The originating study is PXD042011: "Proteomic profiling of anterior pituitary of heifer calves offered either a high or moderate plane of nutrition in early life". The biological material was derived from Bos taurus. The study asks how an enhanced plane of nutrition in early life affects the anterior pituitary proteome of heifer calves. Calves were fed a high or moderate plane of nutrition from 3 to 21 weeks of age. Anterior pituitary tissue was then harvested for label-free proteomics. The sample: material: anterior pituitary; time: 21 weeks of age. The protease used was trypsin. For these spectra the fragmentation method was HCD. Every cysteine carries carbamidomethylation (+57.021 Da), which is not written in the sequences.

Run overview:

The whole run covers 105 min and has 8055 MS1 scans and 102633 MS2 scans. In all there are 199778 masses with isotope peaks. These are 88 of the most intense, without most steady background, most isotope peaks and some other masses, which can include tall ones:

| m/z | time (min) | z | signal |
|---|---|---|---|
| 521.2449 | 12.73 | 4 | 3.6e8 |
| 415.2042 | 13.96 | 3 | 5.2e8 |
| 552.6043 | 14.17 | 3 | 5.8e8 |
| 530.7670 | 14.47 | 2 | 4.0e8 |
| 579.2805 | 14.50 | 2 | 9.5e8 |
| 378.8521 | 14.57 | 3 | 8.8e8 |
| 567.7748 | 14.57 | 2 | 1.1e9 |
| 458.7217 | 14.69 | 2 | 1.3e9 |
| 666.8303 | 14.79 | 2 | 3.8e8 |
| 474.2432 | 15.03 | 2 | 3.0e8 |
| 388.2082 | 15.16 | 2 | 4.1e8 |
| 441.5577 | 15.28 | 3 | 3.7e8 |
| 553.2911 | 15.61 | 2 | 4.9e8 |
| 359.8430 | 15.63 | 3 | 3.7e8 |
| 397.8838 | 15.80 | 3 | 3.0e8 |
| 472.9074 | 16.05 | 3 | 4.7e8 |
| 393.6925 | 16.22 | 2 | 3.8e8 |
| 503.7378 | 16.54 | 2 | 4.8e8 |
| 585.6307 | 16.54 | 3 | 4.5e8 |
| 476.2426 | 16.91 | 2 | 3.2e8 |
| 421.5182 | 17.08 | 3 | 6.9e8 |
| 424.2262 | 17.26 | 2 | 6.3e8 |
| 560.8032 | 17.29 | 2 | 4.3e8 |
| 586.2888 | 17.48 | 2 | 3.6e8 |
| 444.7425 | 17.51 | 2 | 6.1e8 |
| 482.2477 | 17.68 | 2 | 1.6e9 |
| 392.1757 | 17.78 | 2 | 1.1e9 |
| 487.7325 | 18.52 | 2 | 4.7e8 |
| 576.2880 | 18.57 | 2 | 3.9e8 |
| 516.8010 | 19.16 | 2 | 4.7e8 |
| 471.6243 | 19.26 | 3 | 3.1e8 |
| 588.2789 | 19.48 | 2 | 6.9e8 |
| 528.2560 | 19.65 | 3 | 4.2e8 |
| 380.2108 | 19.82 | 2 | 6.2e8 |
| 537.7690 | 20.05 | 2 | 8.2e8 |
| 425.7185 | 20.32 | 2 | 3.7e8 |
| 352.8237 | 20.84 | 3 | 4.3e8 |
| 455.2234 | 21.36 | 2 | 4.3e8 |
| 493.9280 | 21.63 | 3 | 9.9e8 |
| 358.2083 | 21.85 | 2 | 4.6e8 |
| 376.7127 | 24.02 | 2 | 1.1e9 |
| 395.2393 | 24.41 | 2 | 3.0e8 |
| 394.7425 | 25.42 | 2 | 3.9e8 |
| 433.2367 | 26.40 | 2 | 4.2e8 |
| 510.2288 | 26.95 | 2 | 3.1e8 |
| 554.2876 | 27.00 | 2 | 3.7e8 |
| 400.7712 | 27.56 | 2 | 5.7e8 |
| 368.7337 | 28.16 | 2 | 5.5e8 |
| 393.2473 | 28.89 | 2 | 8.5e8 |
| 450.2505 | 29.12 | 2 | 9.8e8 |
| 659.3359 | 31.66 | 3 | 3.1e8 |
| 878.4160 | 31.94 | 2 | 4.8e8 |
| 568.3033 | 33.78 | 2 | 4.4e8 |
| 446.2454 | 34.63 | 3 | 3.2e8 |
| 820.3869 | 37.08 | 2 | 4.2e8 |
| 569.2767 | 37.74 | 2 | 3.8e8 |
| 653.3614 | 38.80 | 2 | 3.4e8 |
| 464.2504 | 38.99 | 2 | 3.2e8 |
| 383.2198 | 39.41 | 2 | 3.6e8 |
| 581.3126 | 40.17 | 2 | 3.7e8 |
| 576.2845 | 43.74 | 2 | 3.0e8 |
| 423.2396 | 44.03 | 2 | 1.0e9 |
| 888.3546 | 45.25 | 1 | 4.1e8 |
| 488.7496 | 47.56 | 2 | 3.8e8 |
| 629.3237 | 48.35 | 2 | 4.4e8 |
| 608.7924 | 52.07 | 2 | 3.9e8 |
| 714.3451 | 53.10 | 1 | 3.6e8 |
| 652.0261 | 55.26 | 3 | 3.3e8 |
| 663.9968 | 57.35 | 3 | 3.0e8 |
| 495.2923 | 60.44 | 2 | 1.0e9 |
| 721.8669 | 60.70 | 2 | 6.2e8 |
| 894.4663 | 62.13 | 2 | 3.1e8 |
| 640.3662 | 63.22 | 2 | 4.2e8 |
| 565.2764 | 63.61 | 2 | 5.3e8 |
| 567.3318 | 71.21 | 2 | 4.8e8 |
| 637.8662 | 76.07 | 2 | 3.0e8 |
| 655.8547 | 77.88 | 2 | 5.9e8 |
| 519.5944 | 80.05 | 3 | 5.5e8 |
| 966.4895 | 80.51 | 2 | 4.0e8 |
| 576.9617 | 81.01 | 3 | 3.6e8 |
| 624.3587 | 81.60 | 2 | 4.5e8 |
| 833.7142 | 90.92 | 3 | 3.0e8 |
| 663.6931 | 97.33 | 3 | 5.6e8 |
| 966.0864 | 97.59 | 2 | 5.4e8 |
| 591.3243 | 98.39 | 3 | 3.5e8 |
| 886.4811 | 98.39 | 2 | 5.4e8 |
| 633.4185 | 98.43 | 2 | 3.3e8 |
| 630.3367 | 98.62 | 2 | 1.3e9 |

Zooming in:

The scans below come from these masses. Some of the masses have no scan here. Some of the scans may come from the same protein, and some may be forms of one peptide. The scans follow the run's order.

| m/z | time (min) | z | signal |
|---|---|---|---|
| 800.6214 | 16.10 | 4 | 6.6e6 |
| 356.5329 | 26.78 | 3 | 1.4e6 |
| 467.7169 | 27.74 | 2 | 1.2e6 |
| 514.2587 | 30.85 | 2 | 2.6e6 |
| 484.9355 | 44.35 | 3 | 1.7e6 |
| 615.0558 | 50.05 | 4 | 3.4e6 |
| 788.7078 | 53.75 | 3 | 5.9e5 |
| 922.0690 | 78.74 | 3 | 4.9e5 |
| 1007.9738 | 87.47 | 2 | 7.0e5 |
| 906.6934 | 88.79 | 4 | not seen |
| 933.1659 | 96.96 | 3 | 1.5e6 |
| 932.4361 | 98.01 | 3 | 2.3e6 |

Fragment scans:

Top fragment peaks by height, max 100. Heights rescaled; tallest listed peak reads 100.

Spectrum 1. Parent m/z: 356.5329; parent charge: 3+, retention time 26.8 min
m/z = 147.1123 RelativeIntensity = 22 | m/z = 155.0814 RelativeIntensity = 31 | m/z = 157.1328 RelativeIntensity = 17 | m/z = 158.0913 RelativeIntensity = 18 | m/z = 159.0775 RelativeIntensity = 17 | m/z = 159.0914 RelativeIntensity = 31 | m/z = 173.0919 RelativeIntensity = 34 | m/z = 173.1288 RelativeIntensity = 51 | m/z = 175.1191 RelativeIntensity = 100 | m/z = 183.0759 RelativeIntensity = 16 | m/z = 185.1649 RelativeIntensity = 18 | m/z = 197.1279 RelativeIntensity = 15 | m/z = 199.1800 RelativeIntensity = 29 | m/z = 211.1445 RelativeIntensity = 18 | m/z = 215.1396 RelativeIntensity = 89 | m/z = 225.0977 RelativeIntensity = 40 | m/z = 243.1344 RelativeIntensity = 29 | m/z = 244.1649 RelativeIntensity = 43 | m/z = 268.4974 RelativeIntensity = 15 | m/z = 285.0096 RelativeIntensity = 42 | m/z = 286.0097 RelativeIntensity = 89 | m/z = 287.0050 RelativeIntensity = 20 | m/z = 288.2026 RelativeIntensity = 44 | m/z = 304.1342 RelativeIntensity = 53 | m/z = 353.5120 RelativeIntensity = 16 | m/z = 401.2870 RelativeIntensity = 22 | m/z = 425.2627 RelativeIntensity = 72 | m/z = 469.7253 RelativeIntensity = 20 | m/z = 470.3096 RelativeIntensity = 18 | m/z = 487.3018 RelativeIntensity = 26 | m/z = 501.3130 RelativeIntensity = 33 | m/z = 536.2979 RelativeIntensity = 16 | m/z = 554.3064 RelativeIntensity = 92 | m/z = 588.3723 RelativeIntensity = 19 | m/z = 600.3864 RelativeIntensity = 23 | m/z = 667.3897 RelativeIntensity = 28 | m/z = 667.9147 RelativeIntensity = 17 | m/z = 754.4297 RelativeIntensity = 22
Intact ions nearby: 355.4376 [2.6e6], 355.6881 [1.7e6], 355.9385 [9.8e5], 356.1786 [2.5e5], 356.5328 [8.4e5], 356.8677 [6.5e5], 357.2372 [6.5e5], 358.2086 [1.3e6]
Likeliest peptide: LEASIEHLR, 0.99
From: IQ motif containing GTPase activating protein 2 (IQGAP2, A0AAA9TLU6)
Fragment annotation:
mz,ion
175.1191,y1
288.2026,y2
425.2627,y3
554.3064,y4
667.3897,y5
243.1344,b2
158.0913,y1-NH3
536.2979,y4-H2O
215.1396,a2

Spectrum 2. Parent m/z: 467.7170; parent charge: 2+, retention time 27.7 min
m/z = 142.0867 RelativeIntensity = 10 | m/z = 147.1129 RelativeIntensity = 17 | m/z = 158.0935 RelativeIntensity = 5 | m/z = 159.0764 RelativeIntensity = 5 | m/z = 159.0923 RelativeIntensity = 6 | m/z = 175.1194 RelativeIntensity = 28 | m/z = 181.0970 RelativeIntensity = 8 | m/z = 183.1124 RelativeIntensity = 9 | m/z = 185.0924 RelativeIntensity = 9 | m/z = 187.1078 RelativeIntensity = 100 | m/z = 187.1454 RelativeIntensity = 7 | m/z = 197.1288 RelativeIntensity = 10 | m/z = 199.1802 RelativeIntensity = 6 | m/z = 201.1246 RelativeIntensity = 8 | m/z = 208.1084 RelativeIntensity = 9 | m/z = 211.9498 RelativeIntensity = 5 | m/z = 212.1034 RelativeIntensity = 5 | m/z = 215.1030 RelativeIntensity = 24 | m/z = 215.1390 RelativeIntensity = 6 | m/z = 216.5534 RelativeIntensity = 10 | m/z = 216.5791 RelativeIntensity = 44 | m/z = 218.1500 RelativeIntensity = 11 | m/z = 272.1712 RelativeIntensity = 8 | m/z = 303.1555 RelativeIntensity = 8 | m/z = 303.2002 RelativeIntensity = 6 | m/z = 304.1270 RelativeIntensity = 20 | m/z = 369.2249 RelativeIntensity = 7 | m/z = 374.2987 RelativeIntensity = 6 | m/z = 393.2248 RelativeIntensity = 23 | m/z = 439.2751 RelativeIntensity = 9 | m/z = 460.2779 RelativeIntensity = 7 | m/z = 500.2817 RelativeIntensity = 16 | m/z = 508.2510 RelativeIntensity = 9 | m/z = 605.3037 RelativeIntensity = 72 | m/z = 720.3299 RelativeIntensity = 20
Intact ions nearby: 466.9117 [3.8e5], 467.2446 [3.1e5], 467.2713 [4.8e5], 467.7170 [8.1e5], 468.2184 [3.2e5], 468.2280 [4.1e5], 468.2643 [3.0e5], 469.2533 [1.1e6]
Likeliest peptide: DVDPDFAR, 0.99
From: IQ motif containing GTPase activating protein 2 (IQGAP2, A0AAA9TLU6)
Fragment annotation:
mz,ion
175.1194,y1
393.2248,y3
508.2510,y4
605.3037,y5
303.1555,y5++
720.3299,y6
215.1030,b2
158.0935,y1-NH3
187.1078,a2

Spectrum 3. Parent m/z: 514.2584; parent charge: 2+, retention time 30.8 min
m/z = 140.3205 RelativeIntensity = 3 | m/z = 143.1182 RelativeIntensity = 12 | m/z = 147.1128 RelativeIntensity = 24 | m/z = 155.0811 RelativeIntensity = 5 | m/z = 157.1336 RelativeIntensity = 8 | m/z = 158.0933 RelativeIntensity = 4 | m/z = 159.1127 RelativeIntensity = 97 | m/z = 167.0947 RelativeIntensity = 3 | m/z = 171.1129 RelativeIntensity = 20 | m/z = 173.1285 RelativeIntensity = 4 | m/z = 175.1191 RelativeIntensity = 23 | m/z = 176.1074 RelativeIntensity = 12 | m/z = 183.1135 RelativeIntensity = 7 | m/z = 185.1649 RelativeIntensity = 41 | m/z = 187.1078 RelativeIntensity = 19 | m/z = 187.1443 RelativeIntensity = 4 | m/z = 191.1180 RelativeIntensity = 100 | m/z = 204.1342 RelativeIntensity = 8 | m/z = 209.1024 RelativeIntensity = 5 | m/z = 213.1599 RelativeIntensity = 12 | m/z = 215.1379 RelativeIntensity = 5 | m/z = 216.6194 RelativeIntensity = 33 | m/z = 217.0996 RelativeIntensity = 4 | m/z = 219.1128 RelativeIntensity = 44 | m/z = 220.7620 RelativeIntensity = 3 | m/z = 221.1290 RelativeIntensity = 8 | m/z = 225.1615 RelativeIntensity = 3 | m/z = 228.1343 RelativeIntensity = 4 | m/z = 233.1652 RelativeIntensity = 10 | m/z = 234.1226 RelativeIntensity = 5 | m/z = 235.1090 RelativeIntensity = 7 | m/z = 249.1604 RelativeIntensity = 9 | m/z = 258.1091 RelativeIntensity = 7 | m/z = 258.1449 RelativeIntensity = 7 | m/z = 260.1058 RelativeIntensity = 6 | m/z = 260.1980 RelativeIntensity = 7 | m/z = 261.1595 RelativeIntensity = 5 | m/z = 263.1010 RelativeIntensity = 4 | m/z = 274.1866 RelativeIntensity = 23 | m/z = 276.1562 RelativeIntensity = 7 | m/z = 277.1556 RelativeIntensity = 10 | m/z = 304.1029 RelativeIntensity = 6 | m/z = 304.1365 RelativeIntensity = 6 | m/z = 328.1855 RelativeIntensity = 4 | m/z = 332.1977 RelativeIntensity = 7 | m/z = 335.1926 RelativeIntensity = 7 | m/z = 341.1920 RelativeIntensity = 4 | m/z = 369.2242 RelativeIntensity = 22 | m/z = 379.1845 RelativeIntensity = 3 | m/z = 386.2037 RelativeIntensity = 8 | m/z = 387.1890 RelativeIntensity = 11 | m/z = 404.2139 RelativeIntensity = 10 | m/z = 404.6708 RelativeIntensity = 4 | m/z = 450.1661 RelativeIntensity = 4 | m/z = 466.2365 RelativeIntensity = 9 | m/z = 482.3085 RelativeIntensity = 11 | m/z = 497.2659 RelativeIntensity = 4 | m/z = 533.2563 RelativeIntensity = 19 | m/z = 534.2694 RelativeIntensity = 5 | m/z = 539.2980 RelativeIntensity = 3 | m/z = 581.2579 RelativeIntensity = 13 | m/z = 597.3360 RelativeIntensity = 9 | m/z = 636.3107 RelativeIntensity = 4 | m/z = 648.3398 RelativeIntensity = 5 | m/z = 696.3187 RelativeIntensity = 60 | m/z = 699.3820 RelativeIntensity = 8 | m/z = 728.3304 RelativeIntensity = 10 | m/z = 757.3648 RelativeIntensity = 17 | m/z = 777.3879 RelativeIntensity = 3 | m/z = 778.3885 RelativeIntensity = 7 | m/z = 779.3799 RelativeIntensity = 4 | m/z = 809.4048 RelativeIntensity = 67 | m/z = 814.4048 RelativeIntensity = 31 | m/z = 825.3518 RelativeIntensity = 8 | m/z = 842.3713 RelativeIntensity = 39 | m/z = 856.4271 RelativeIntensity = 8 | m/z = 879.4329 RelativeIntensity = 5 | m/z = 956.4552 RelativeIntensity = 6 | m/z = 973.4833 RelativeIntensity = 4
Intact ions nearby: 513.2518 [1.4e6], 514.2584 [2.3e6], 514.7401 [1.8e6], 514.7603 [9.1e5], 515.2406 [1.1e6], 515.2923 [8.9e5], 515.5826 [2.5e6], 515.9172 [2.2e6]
Likeliest peptide: AFLYEQEK, 0.99
From: IQ motif containing GTPase activating protein 2 (IQGAP2, A0AAA9TLU6)
Fragment annotation:
mz,ion
147.1128,y1
276.1562,y2
404.2139,y3
533.2563,y4
696.3187,y5
809.4048,y6
219.1128,b2
332.1977,b3
258.1449,y2-H2O
386.2037,y3-H2O
387.1890,y3-NH3
191.1180,a2
Probable co-eluting peptide: SVNFDMTSK, 2+, precursor 514.74. Ions: b2 187.1078, y3 335.1926, y4 466.2365, y5 581.2579, y6 728.3304, y7 842.3713

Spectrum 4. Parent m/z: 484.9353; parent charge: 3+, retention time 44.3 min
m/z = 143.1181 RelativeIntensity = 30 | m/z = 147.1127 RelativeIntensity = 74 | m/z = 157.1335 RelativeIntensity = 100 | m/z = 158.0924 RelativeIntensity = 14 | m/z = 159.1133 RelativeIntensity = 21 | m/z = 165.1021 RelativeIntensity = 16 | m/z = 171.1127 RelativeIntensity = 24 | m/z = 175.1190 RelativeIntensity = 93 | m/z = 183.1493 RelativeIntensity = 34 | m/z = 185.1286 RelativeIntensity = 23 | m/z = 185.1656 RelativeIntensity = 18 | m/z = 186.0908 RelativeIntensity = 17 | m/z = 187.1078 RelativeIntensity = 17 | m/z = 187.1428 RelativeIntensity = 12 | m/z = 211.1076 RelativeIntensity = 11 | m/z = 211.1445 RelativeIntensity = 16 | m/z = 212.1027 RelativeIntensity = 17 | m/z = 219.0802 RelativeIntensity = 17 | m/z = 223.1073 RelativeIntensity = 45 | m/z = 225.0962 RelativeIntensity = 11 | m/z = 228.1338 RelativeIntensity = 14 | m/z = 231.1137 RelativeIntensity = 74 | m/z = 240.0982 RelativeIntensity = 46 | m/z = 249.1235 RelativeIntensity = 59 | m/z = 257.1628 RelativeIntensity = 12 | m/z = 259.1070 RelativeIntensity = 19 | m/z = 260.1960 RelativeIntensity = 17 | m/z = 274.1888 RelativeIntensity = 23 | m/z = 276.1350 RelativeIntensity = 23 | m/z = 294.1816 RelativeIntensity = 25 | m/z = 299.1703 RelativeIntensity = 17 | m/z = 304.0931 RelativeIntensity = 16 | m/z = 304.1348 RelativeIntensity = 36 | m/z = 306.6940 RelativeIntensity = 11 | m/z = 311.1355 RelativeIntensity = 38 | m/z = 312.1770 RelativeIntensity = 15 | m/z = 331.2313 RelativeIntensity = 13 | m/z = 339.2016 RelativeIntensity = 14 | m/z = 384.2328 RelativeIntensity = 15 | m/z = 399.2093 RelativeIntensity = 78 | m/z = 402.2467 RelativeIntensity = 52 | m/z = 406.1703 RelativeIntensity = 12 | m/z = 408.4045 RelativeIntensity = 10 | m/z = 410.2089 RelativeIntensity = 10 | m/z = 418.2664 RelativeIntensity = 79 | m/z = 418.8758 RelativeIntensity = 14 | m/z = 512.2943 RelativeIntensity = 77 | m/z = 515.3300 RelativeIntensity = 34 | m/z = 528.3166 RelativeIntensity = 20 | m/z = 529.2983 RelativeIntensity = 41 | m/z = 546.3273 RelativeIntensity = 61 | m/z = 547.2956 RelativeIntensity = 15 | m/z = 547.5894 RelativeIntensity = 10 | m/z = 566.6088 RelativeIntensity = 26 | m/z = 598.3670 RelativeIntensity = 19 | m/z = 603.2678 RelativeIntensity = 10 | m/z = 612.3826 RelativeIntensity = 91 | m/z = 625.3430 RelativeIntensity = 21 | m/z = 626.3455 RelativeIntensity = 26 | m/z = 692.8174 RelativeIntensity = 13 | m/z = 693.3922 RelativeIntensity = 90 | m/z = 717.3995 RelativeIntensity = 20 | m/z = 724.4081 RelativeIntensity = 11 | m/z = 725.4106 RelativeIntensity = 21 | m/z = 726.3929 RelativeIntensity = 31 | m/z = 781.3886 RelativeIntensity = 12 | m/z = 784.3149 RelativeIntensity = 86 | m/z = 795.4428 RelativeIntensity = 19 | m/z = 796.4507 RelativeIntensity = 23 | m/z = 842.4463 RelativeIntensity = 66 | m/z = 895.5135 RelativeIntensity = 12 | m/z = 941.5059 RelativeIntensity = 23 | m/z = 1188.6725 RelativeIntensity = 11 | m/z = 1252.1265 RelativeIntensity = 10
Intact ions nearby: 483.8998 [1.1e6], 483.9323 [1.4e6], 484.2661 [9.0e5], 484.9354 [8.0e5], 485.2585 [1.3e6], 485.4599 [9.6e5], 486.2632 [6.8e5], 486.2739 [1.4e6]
Likeliest peptide: NRITLEDVISHR, 0.95
From: IQ motif containing GTPase activating protein 2 (IQGAP2, A0AAA9TLU6)
Fragment annotation:
mz,ion
175.1190,y1
312.1770,y2
399.2093,y3
512.2943,y4
726.3929,y6
384.2328,b3
598.3670,b5
842.4463,b7
941.5059,b8
158.0924,y1-NH3

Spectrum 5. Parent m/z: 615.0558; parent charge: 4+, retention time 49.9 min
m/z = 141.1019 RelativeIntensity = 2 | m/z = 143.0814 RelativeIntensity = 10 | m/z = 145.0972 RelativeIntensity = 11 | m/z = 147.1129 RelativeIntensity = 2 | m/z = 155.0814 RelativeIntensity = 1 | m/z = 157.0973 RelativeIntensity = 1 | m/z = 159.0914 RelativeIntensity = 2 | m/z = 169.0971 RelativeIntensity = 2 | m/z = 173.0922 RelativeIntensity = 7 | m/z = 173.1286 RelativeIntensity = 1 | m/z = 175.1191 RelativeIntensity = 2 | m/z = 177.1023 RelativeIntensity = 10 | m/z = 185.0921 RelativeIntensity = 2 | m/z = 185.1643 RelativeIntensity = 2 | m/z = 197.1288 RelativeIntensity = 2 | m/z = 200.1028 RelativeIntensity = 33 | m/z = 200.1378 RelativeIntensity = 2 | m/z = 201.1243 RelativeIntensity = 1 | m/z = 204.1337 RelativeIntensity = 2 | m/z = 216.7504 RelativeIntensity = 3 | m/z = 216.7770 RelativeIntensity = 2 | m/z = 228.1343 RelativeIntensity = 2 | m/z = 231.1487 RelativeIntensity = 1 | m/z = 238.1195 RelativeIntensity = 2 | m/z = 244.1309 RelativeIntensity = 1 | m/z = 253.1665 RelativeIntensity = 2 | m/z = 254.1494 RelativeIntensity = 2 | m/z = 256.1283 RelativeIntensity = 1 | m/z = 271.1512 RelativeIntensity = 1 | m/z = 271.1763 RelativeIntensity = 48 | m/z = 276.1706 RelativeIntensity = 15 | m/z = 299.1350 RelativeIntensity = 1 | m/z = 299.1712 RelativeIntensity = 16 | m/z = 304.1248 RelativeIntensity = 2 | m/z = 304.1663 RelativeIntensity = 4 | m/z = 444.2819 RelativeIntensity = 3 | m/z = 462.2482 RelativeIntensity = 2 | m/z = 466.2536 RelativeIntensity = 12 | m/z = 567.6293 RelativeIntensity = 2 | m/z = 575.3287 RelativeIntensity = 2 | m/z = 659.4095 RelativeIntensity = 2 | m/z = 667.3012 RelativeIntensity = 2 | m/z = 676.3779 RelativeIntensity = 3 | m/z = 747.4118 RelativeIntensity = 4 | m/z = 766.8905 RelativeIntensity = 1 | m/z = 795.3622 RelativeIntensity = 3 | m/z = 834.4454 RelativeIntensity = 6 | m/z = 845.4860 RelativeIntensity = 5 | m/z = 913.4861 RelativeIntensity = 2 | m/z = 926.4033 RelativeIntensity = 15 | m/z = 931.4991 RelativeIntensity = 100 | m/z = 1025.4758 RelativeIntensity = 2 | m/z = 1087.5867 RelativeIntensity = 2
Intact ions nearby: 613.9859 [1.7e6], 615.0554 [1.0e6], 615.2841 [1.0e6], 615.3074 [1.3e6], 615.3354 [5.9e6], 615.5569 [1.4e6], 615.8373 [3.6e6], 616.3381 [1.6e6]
Likeliest peptide: TAADCGAVQHCLQTVWSKPTVK, 0.90
From: Prosaposin (PSAP, P26779)
Fragment annotation:
mz,ion
147.1129,y1
444.2819,y4
659.4095,y6
845.4860,y7
173.0922,b2
244.1309,b3
155.0814,b2-H2O
145.0972,a2
159.0914,imm(W)

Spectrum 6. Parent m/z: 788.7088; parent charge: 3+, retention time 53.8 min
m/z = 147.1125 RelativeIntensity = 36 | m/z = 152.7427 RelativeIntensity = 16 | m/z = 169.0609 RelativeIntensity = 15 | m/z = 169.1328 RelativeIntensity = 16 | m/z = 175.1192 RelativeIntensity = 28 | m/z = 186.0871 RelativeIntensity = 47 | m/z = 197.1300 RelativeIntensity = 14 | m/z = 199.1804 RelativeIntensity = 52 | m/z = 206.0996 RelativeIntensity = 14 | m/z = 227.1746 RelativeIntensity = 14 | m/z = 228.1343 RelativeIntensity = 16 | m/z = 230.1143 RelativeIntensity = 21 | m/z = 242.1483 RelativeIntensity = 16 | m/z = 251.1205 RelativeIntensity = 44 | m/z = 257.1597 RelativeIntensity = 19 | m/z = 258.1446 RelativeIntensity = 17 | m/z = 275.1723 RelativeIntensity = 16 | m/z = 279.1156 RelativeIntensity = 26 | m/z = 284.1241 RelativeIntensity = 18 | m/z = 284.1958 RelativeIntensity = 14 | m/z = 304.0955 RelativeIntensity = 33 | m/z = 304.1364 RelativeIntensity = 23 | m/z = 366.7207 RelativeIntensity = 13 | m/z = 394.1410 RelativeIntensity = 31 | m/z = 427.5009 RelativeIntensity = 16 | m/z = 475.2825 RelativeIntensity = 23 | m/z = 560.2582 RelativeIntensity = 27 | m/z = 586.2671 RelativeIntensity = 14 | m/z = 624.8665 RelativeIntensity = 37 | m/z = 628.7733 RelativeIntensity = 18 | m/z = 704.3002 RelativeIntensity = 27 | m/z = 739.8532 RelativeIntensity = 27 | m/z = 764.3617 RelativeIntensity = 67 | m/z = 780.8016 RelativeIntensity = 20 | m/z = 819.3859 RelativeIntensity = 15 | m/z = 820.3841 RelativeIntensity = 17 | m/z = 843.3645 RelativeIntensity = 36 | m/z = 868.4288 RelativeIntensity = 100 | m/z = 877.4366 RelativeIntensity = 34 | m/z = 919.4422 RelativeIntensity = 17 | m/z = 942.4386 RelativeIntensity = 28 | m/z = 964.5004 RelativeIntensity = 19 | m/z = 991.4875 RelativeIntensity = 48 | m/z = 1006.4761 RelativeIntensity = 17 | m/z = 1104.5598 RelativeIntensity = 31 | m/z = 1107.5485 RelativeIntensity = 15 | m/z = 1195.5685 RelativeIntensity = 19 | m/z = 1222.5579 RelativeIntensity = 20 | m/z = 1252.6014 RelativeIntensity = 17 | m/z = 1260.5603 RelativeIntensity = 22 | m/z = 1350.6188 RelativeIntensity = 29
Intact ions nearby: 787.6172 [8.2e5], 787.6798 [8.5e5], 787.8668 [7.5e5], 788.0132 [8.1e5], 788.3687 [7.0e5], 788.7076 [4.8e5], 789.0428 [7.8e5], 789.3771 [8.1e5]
Likeliest peptide: GQMSRPGEVCSALNLCESLQK, 0.99
From: a variant or close relative of Prosaposin (PSAP, P26779)
Fragment annotation:
mz,ion
147.1125,y1
275.1723,y2
475.2825,y4
764.3617,y6
877.4366,y7
991.4875,y8
1104.5598,y9
186.0871,b2
560.2582,b5
843.3645,b8
942.4386,b9
1260.5603,b12
257.1597,y2-H2O
258.1446,y2-NH3
169.0609,b2-NH3
284.1241,int PGE

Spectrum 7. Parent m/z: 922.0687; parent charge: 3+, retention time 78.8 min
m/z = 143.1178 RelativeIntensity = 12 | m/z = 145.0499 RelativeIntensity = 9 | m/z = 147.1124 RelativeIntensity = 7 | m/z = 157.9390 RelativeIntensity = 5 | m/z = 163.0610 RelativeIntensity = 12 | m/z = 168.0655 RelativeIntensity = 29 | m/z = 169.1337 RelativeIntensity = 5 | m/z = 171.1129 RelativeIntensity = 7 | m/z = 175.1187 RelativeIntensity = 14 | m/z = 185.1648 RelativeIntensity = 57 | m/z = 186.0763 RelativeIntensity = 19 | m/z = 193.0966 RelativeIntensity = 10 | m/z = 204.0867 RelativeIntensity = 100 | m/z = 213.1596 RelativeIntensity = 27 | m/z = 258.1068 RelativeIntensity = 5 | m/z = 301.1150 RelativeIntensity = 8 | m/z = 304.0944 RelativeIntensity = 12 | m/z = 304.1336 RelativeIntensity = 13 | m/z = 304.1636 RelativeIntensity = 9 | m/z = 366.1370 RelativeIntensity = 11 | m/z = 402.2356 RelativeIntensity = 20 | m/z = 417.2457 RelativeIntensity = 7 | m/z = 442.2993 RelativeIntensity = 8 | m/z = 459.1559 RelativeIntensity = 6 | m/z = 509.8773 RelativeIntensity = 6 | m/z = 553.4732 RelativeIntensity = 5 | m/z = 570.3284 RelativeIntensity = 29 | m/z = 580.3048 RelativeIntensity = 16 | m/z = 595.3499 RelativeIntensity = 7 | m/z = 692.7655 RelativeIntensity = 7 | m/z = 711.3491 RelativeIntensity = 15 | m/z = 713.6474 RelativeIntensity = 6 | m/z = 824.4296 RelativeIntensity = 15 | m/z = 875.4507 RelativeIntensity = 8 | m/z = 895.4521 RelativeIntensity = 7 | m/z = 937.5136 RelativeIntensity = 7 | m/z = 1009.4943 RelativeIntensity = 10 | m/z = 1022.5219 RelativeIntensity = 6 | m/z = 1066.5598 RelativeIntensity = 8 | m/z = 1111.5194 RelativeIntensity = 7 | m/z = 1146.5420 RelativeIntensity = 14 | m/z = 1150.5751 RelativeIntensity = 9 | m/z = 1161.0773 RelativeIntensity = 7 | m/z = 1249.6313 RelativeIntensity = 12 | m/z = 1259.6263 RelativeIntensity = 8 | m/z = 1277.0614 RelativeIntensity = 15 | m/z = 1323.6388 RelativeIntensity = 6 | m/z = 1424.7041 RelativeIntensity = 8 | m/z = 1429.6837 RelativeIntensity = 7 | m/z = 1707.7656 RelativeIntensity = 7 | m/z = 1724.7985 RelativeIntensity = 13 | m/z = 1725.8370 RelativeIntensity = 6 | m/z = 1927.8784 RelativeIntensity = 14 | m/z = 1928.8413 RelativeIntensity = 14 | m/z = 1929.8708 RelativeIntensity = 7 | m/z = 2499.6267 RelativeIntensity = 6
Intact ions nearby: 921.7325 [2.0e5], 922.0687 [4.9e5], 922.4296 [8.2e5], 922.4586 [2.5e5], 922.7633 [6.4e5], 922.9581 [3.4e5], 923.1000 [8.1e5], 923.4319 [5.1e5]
Likeliest peptide: DNATEQEILMYLER carrying about 1038 Da of N-glycan of unsettled composition, taking the precursor as the M+1 isotope peak, 0.90
From: Prosaposin (PSAP, P26779)
Fragment annotation:
mz,ion
175.1187,y1
304.1636,y2
417.2457,y3
580.3048,y4
711.3491,y5
824.4296,y6
937.5136,y7
1066.5598,y8
1323.6388,y10
1424.7041,y11
301.1150,b3
168.0655,HexNAc-2H2O
186.0763,HexNAc-H2O
204.0867,HexNAc
366.1370,HexHexNAc
1724.7985,Y0
1927.8784,Y1
258.1068,int EQ

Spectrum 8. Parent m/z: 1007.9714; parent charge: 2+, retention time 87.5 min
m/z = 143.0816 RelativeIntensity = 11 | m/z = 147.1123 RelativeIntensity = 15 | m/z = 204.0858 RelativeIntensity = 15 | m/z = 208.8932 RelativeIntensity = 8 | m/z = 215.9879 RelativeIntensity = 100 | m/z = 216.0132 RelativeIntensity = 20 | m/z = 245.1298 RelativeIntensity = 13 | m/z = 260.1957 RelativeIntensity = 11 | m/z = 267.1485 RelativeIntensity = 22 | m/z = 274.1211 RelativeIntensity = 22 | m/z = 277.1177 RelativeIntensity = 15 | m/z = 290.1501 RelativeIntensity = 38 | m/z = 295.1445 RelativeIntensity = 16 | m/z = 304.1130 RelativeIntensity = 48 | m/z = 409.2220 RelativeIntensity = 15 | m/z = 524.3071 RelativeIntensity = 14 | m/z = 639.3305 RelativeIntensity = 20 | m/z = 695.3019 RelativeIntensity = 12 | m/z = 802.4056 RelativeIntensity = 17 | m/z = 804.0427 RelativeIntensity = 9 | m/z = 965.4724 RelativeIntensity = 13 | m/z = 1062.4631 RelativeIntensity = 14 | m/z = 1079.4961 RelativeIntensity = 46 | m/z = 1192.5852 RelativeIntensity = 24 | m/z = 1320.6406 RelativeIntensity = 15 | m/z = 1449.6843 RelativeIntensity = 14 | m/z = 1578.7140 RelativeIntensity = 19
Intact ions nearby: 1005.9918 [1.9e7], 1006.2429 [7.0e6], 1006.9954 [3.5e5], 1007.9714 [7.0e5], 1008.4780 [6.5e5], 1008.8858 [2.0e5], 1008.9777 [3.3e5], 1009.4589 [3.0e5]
Likeliest peptide: AAFFEEQINYYDTYIK, 0.99
From: IQ motif containing GTPase activating protein 2 (IQGAP2, A0AAA9TLU6)
Fragment annotation:
mz,ion
147.1123,y1
260.1957,y2
524.3071,y4
639.3305,y5
802.4056,y6
965.4724,y7
1079.4961,y8
1192.5852,y9
1320.6406,y10
1449.6843,y11
1578.7140,y12
143.0816,b2
290.1501,b3
695.3019,b6
1062.4631,y8-NH3
267.1485,int FF-CO
277.1177,int FE
295.1445,int FF

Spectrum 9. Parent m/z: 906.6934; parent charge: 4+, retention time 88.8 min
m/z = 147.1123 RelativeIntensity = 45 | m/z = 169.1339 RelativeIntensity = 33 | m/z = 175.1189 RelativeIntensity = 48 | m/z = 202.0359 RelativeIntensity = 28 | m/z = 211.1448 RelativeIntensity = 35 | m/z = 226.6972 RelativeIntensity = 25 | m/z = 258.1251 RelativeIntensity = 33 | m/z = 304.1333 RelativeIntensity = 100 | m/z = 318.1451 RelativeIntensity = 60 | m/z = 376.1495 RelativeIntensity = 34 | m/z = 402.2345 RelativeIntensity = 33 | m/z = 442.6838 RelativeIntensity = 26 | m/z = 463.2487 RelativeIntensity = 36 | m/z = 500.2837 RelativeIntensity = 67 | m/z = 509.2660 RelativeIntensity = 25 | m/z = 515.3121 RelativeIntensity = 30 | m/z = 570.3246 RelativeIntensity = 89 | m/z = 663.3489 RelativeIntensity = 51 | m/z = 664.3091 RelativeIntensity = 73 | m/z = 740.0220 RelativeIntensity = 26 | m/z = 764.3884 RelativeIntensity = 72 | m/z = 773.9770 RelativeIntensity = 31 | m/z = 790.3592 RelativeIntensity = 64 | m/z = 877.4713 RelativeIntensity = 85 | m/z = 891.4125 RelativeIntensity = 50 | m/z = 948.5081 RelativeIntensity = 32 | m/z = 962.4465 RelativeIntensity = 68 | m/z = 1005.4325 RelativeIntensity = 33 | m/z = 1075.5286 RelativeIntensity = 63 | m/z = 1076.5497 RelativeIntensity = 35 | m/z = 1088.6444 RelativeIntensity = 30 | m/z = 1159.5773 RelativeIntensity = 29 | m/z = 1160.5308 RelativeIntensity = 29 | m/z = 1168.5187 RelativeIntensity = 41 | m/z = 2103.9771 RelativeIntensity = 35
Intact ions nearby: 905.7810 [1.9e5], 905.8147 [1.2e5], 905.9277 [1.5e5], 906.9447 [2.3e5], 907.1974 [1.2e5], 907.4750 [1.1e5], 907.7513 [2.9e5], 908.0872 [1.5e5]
Likeliest peptide: AWVNQLETQTGEASNLPYDVTTEQALTYPEVR, 0.60
From: IQ motif containing GTPase activating protein 2 (IQGAP2, A0AAA9TLU6), if the peptide is right
Fragment annotation:
mz,ion
175.1189,y1
500.2837,y4
663.3489,y5
764.3884,y6
877.4713,y7
948.5081,y8
258.1251,b2
376.1495,int PYD

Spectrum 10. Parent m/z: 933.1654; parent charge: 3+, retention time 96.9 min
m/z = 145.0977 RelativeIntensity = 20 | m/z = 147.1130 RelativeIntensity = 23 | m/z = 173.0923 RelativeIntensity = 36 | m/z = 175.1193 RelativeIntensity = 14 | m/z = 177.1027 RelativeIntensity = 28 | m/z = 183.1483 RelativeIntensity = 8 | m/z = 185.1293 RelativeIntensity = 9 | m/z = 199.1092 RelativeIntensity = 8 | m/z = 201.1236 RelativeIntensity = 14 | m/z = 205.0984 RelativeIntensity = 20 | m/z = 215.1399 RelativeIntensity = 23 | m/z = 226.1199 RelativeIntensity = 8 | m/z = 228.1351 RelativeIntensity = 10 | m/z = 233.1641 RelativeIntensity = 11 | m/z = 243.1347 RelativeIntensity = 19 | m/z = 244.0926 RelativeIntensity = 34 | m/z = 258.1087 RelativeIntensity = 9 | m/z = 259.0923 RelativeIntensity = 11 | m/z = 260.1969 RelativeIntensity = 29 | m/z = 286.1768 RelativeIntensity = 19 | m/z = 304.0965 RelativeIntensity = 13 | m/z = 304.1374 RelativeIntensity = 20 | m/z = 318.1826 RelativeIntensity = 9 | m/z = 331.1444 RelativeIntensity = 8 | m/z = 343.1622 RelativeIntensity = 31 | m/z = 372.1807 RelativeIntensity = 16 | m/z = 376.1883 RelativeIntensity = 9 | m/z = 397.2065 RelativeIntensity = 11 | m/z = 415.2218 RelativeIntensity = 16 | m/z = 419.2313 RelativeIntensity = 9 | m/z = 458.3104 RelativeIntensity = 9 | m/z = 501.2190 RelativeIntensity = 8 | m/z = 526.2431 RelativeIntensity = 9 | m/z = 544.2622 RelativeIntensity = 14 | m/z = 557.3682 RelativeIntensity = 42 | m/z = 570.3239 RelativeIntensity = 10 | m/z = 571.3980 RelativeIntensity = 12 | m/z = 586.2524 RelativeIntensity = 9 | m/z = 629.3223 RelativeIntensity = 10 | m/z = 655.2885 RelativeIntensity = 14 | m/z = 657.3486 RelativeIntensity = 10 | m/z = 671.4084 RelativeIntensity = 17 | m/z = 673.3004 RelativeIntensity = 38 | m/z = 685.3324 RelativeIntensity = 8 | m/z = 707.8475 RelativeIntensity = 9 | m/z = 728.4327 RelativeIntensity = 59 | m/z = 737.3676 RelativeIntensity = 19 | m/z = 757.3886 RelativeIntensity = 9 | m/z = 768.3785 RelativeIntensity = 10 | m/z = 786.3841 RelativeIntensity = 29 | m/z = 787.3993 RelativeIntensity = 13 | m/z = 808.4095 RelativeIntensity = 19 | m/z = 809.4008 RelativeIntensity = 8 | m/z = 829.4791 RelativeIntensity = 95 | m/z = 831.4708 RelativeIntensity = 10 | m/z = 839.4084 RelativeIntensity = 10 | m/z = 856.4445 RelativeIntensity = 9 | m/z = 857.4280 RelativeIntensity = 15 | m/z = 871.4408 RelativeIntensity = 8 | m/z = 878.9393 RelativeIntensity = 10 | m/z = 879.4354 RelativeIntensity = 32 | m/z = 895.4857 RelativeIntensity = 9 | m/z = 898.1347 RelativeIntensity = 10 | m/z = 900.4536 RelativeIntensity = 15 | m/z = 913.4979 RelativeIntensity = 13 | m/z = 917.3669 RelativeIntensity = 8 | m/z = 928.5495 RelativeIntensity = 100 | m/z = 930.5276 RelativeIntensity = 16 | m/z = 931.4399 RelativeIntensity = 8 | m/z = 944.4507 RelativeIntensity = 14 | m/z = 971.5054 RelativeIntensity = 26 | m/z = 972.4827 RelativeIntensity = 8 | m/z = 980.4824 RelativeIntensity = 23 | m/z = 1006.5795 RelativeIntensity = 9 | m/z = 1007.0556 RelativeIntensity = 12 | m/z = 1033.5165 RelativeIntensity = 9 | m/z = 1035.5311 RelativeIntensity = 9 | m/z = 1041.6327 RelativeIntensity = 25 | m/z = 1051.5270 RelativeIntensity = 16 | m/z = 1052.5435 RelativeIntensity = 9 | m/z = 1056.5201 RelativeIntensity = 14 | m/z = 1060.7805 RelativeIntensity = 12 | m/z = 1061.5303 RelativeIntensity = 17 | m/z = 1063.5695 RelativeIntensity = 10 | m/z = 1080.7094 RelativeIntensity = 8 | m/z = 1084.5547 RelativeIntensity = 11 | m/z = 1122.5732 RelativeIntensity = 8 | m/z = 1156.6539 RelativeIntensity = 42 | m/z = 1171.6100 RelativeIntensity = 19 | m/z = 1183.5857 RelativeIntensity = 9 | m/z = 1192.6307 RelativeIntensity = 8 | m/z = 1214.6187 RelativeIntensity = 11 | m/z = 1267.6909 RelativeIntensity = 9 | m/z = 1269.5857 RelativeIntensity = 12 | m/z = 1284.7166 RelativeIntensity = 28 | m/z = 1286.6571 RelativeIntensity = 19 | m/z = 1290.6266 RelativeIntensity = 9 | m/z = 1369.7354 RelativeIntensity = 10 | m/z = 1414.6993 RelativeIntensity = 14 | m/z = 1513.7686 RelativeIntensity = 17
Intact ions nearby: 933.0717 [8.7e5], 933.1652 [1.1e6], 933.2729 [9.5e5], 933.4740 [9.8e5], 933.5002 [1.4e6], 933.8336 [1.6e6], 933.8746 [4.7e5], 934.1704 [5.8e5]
Likeliest peptide: TALEEEIASKVDQVQDIVTGNPTVIK, 0.99
From: IQ motif containing GTPase activating protein 2 (IQGAP2, A0AAA9TLU6)
Fragment annotation:
mz,ion
147.1130,y1
260.1969,y2
557.3682,y5
671.4084,y6
728.4327,y7
829.4791,y8
928.5495,y9
1041.6327,y10
1156.6539,y11
1284.7166,y12
173.0923,b2
286.1768,b3
415.2218,b4
544.2622,b5
673.3004,b6
786.3841,b7
857.4280,b8
944.4507,b9
1171.6100,b11
1286.6571,b12
1414.6993,b13
707.8475,b13++
1513.7686,b14
757.3886,b14++
878.9393,b16++
1035.5311,b19++
570.3239,y11-NH3++
1267.6909,y12-NH3
397.2065,b4-H2O
526.2431,b5-H2O
655.2885,b6-H2O
768.3785,b7-H2O
839.4084,b8-H2O
145.0977,a2
185.1293,int AL
199.1092,int PT
201.1236,int VT
215.1399,int LE-CO
228.1351,int QV
243.1347,int LE
244.0926,int DQ
259.0923,int EE
343.1622,int VDQ
501.2190,int LEEE

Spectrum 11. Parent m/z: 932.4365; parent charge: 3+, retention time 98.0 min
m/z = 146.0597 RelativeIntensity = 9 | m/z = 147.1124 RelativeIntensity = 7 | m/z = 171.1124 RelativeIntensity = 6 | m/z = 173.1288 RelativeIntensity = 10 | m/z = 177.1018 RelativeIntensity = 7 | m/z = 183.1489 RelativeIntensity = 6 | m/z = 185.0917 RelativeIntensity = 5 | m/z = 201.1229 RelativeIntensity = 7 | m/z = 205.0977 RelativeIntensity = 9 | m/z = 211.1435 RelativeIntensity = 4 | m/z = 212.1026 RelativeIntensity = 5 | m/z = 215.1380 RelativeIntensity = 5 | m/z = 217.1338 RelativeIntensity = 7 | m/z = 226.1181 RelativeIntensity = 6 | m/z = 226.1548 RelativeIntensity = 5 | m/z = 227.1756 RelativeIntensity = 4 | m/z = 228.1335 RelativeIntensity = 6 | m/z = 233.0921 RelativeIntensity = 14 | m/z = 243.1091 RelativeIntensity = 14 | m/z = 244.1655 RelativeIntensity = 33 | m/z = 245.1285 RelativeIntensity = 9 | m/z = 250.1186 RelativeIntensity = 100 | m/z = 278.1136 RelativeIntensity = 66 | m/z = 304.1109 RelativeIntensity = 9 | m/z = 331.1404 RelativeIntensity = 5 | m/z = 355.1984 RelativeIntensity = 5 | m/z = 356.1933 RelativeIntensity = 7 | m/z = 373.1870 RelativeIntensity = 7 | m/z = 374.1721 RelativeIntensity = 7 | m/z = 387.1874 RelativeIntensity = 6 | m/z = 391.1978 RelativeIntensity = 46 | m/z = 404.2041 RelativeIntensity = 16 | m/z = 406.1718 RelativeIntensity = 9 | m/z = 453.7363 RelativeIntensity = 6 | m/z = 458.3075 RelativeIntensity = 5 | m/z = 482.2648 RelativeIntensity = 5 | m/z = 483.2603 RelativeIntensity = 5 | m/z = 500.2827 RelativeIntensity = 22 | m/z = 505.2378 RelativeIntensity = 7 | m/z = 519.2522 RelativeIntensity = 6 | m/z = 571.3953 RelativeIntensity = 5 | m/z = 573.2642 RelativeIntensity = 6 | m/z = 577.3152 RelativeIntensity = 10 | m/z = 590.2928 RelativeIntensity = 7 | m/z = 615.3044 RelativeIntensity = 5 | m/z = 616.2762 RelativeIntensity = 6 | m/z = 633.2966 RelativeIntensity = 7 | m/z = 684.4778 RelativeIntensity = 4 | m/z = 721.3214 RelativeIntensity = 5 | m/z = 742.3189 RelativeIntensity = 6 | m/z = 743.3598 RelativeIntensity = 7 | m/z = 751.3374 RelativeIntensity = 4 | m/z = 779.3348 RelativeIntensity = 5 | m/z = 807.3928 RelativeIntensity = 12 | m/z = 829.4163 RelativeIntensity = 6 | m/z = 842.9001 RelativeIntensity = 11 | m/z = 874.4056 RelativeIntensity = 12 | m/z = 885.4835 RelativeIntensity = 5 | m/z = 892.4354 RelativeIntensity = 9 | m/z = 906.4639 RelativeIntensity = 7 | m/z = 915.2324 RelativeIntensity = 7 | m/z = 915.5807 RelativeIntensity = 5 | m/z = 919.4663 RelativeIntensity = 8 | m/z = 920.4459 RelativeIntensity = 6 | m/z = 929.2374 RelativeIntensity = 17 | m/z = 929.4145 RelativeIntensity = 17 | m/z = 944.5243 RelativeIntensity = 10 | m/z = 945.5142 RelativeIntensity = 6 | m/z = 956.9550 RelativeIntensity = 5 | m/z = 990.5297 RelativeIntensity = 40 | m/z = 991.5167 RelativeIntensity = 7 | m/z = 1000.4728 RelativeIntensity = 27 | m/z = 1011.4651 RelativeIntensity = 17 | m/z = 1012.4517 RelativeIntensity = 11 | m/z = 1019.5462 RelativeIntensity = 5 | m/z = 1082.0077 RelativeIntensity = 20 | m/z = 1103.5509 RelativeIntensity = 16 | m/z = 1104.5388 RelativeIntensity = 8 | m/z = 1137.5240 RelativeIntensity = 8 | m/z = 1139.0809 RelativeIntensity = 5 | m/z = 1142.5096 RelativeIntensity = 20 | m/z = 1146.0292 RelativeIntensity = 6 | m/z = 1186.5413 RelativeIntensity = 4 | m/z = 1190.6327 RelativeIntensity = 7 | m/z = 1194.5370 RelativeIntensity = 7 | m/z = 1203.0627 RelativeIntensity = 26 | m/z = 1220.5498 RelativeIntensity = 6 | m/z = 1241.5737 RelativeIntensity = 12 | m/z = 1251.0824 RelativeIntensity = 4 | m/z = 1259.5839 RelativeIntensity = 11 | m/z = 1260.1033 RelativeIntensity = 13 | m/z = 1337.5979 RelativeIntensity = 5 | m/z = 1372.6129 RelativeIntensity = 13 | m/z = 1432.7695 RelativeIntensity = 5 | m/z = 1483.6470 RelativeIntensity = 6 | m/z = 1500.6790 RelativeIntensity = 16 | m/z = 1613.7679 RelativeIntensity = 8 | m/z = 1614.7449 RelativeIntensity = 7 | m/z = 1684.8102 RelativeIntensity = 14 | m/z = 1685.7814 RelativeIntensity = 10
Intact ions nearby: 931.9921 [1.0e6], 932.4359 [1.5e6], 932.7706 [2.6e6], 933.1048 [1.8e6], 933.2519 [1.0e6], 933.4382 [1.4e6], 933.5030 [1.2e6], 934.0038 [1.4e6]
Likeliest peptide: NYINQYSEVAIQMVMHMQDQQPK, 0.99
From: a variant or close relative of Prosaposin (PSAP, P26779)
Fragment annotation:
mz,ion
147.1124,y1
244.1655,y2
500.2827,y4
615.3044,y5
743.3598,y6
874.4056,y7
1011.4651,y8
1142.5096,y9
1241.5737,y10
1372.6129,y11
1500.6790,y12
1613.7679,y13
807.3928,y13++
1684.8102,y14
842.9001,y14++
892.4354,y15++
956.9550,y16++
1000.4728,y17++
1082.0077,y18++
1146.0292,y19++
1203.0627,y20++
1259.5839,y21++
278.1136,b2
391.1978,b3
505.2378,b4
633.2966,b5
1012.4517,b8
226.1548,y2-H2O
355.1984,y3-NH3
483.2603,y4-NH3
1483.6470,y12-NH3
742.3189,y12-NH3++
1137.5240,y19-NH3++
1194.5370,y20-NH3++
1251.0824,y21-NH3++
373.1870,b3-H2O
374.1721,b3-NH3
616.2762,b5-NH3
779.3348,b6-NH3
250.1186,a2
171.1124,int VA
226.1181,int QP
228.1335,int IN
243.1091,int NQ
356.1933,int INQ
387.1874,int SEVA
406.1718,int NQY
519.2522,int YINQ

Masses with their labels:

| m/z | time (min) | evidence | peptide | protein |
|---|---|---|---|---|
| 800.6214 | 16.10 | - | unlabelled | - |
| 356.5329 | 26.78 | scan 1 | LEASIEHLR | IQGAP2 |
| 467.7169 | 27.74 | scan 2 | DVDPDFAR | IQGAP2 |
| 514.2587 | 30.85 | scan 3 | AFLYEQEK | IQGAP2 |
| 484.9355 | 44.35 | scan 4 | NRITLEDVISHR | IQGAP2 |
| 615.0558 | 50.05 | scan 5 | TAADCGAVQHCLQTVWSKPTVK | PSAP |
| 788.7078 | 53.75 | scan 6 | GQMSRPGEVCSALNLCESLQK | a variant or close relative of PSAP |
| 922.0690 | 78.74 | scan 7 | DNATEQEILMYLER plus an N-glycan near 1038 Da; its composition is open, taking the precursor as the M+1 isotope peak | PSAP |
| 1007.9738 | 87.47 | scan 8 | AAFFEEQINYYDTYIK | IQGAP2 |
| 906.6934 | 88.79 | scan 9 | AWVNQLETQTGEASNLPYDVTTEQALTYPEVR (uncertain) | IQGAP2, if the peptide is right |
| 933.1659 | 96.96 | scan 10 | TALEEEIASKVDQVQDIVTGNPTVIK | IQGAP2 |
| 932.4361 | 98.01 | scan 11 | NYINQYSEVAIQMVMHMQDQQPK | a variant or close relative of PSAP |

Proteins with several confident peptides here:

- Scans 1, 2, 3, 4, 8 and 10: 6 peptides of IQ motif containing GTPase activating protein 2 (IQGAP2, A0AAA9TLU6). These scans cover residues 489-496, 689-696, 842-853, 945-970, 1048-1056 and 1436-1451 of its 1579 residues. Scan 9 may belong here too.
- Scans 5, 6, 7 and 11: 4 peptides of Prosaposin (PSAP, P26779) or of its close relatives.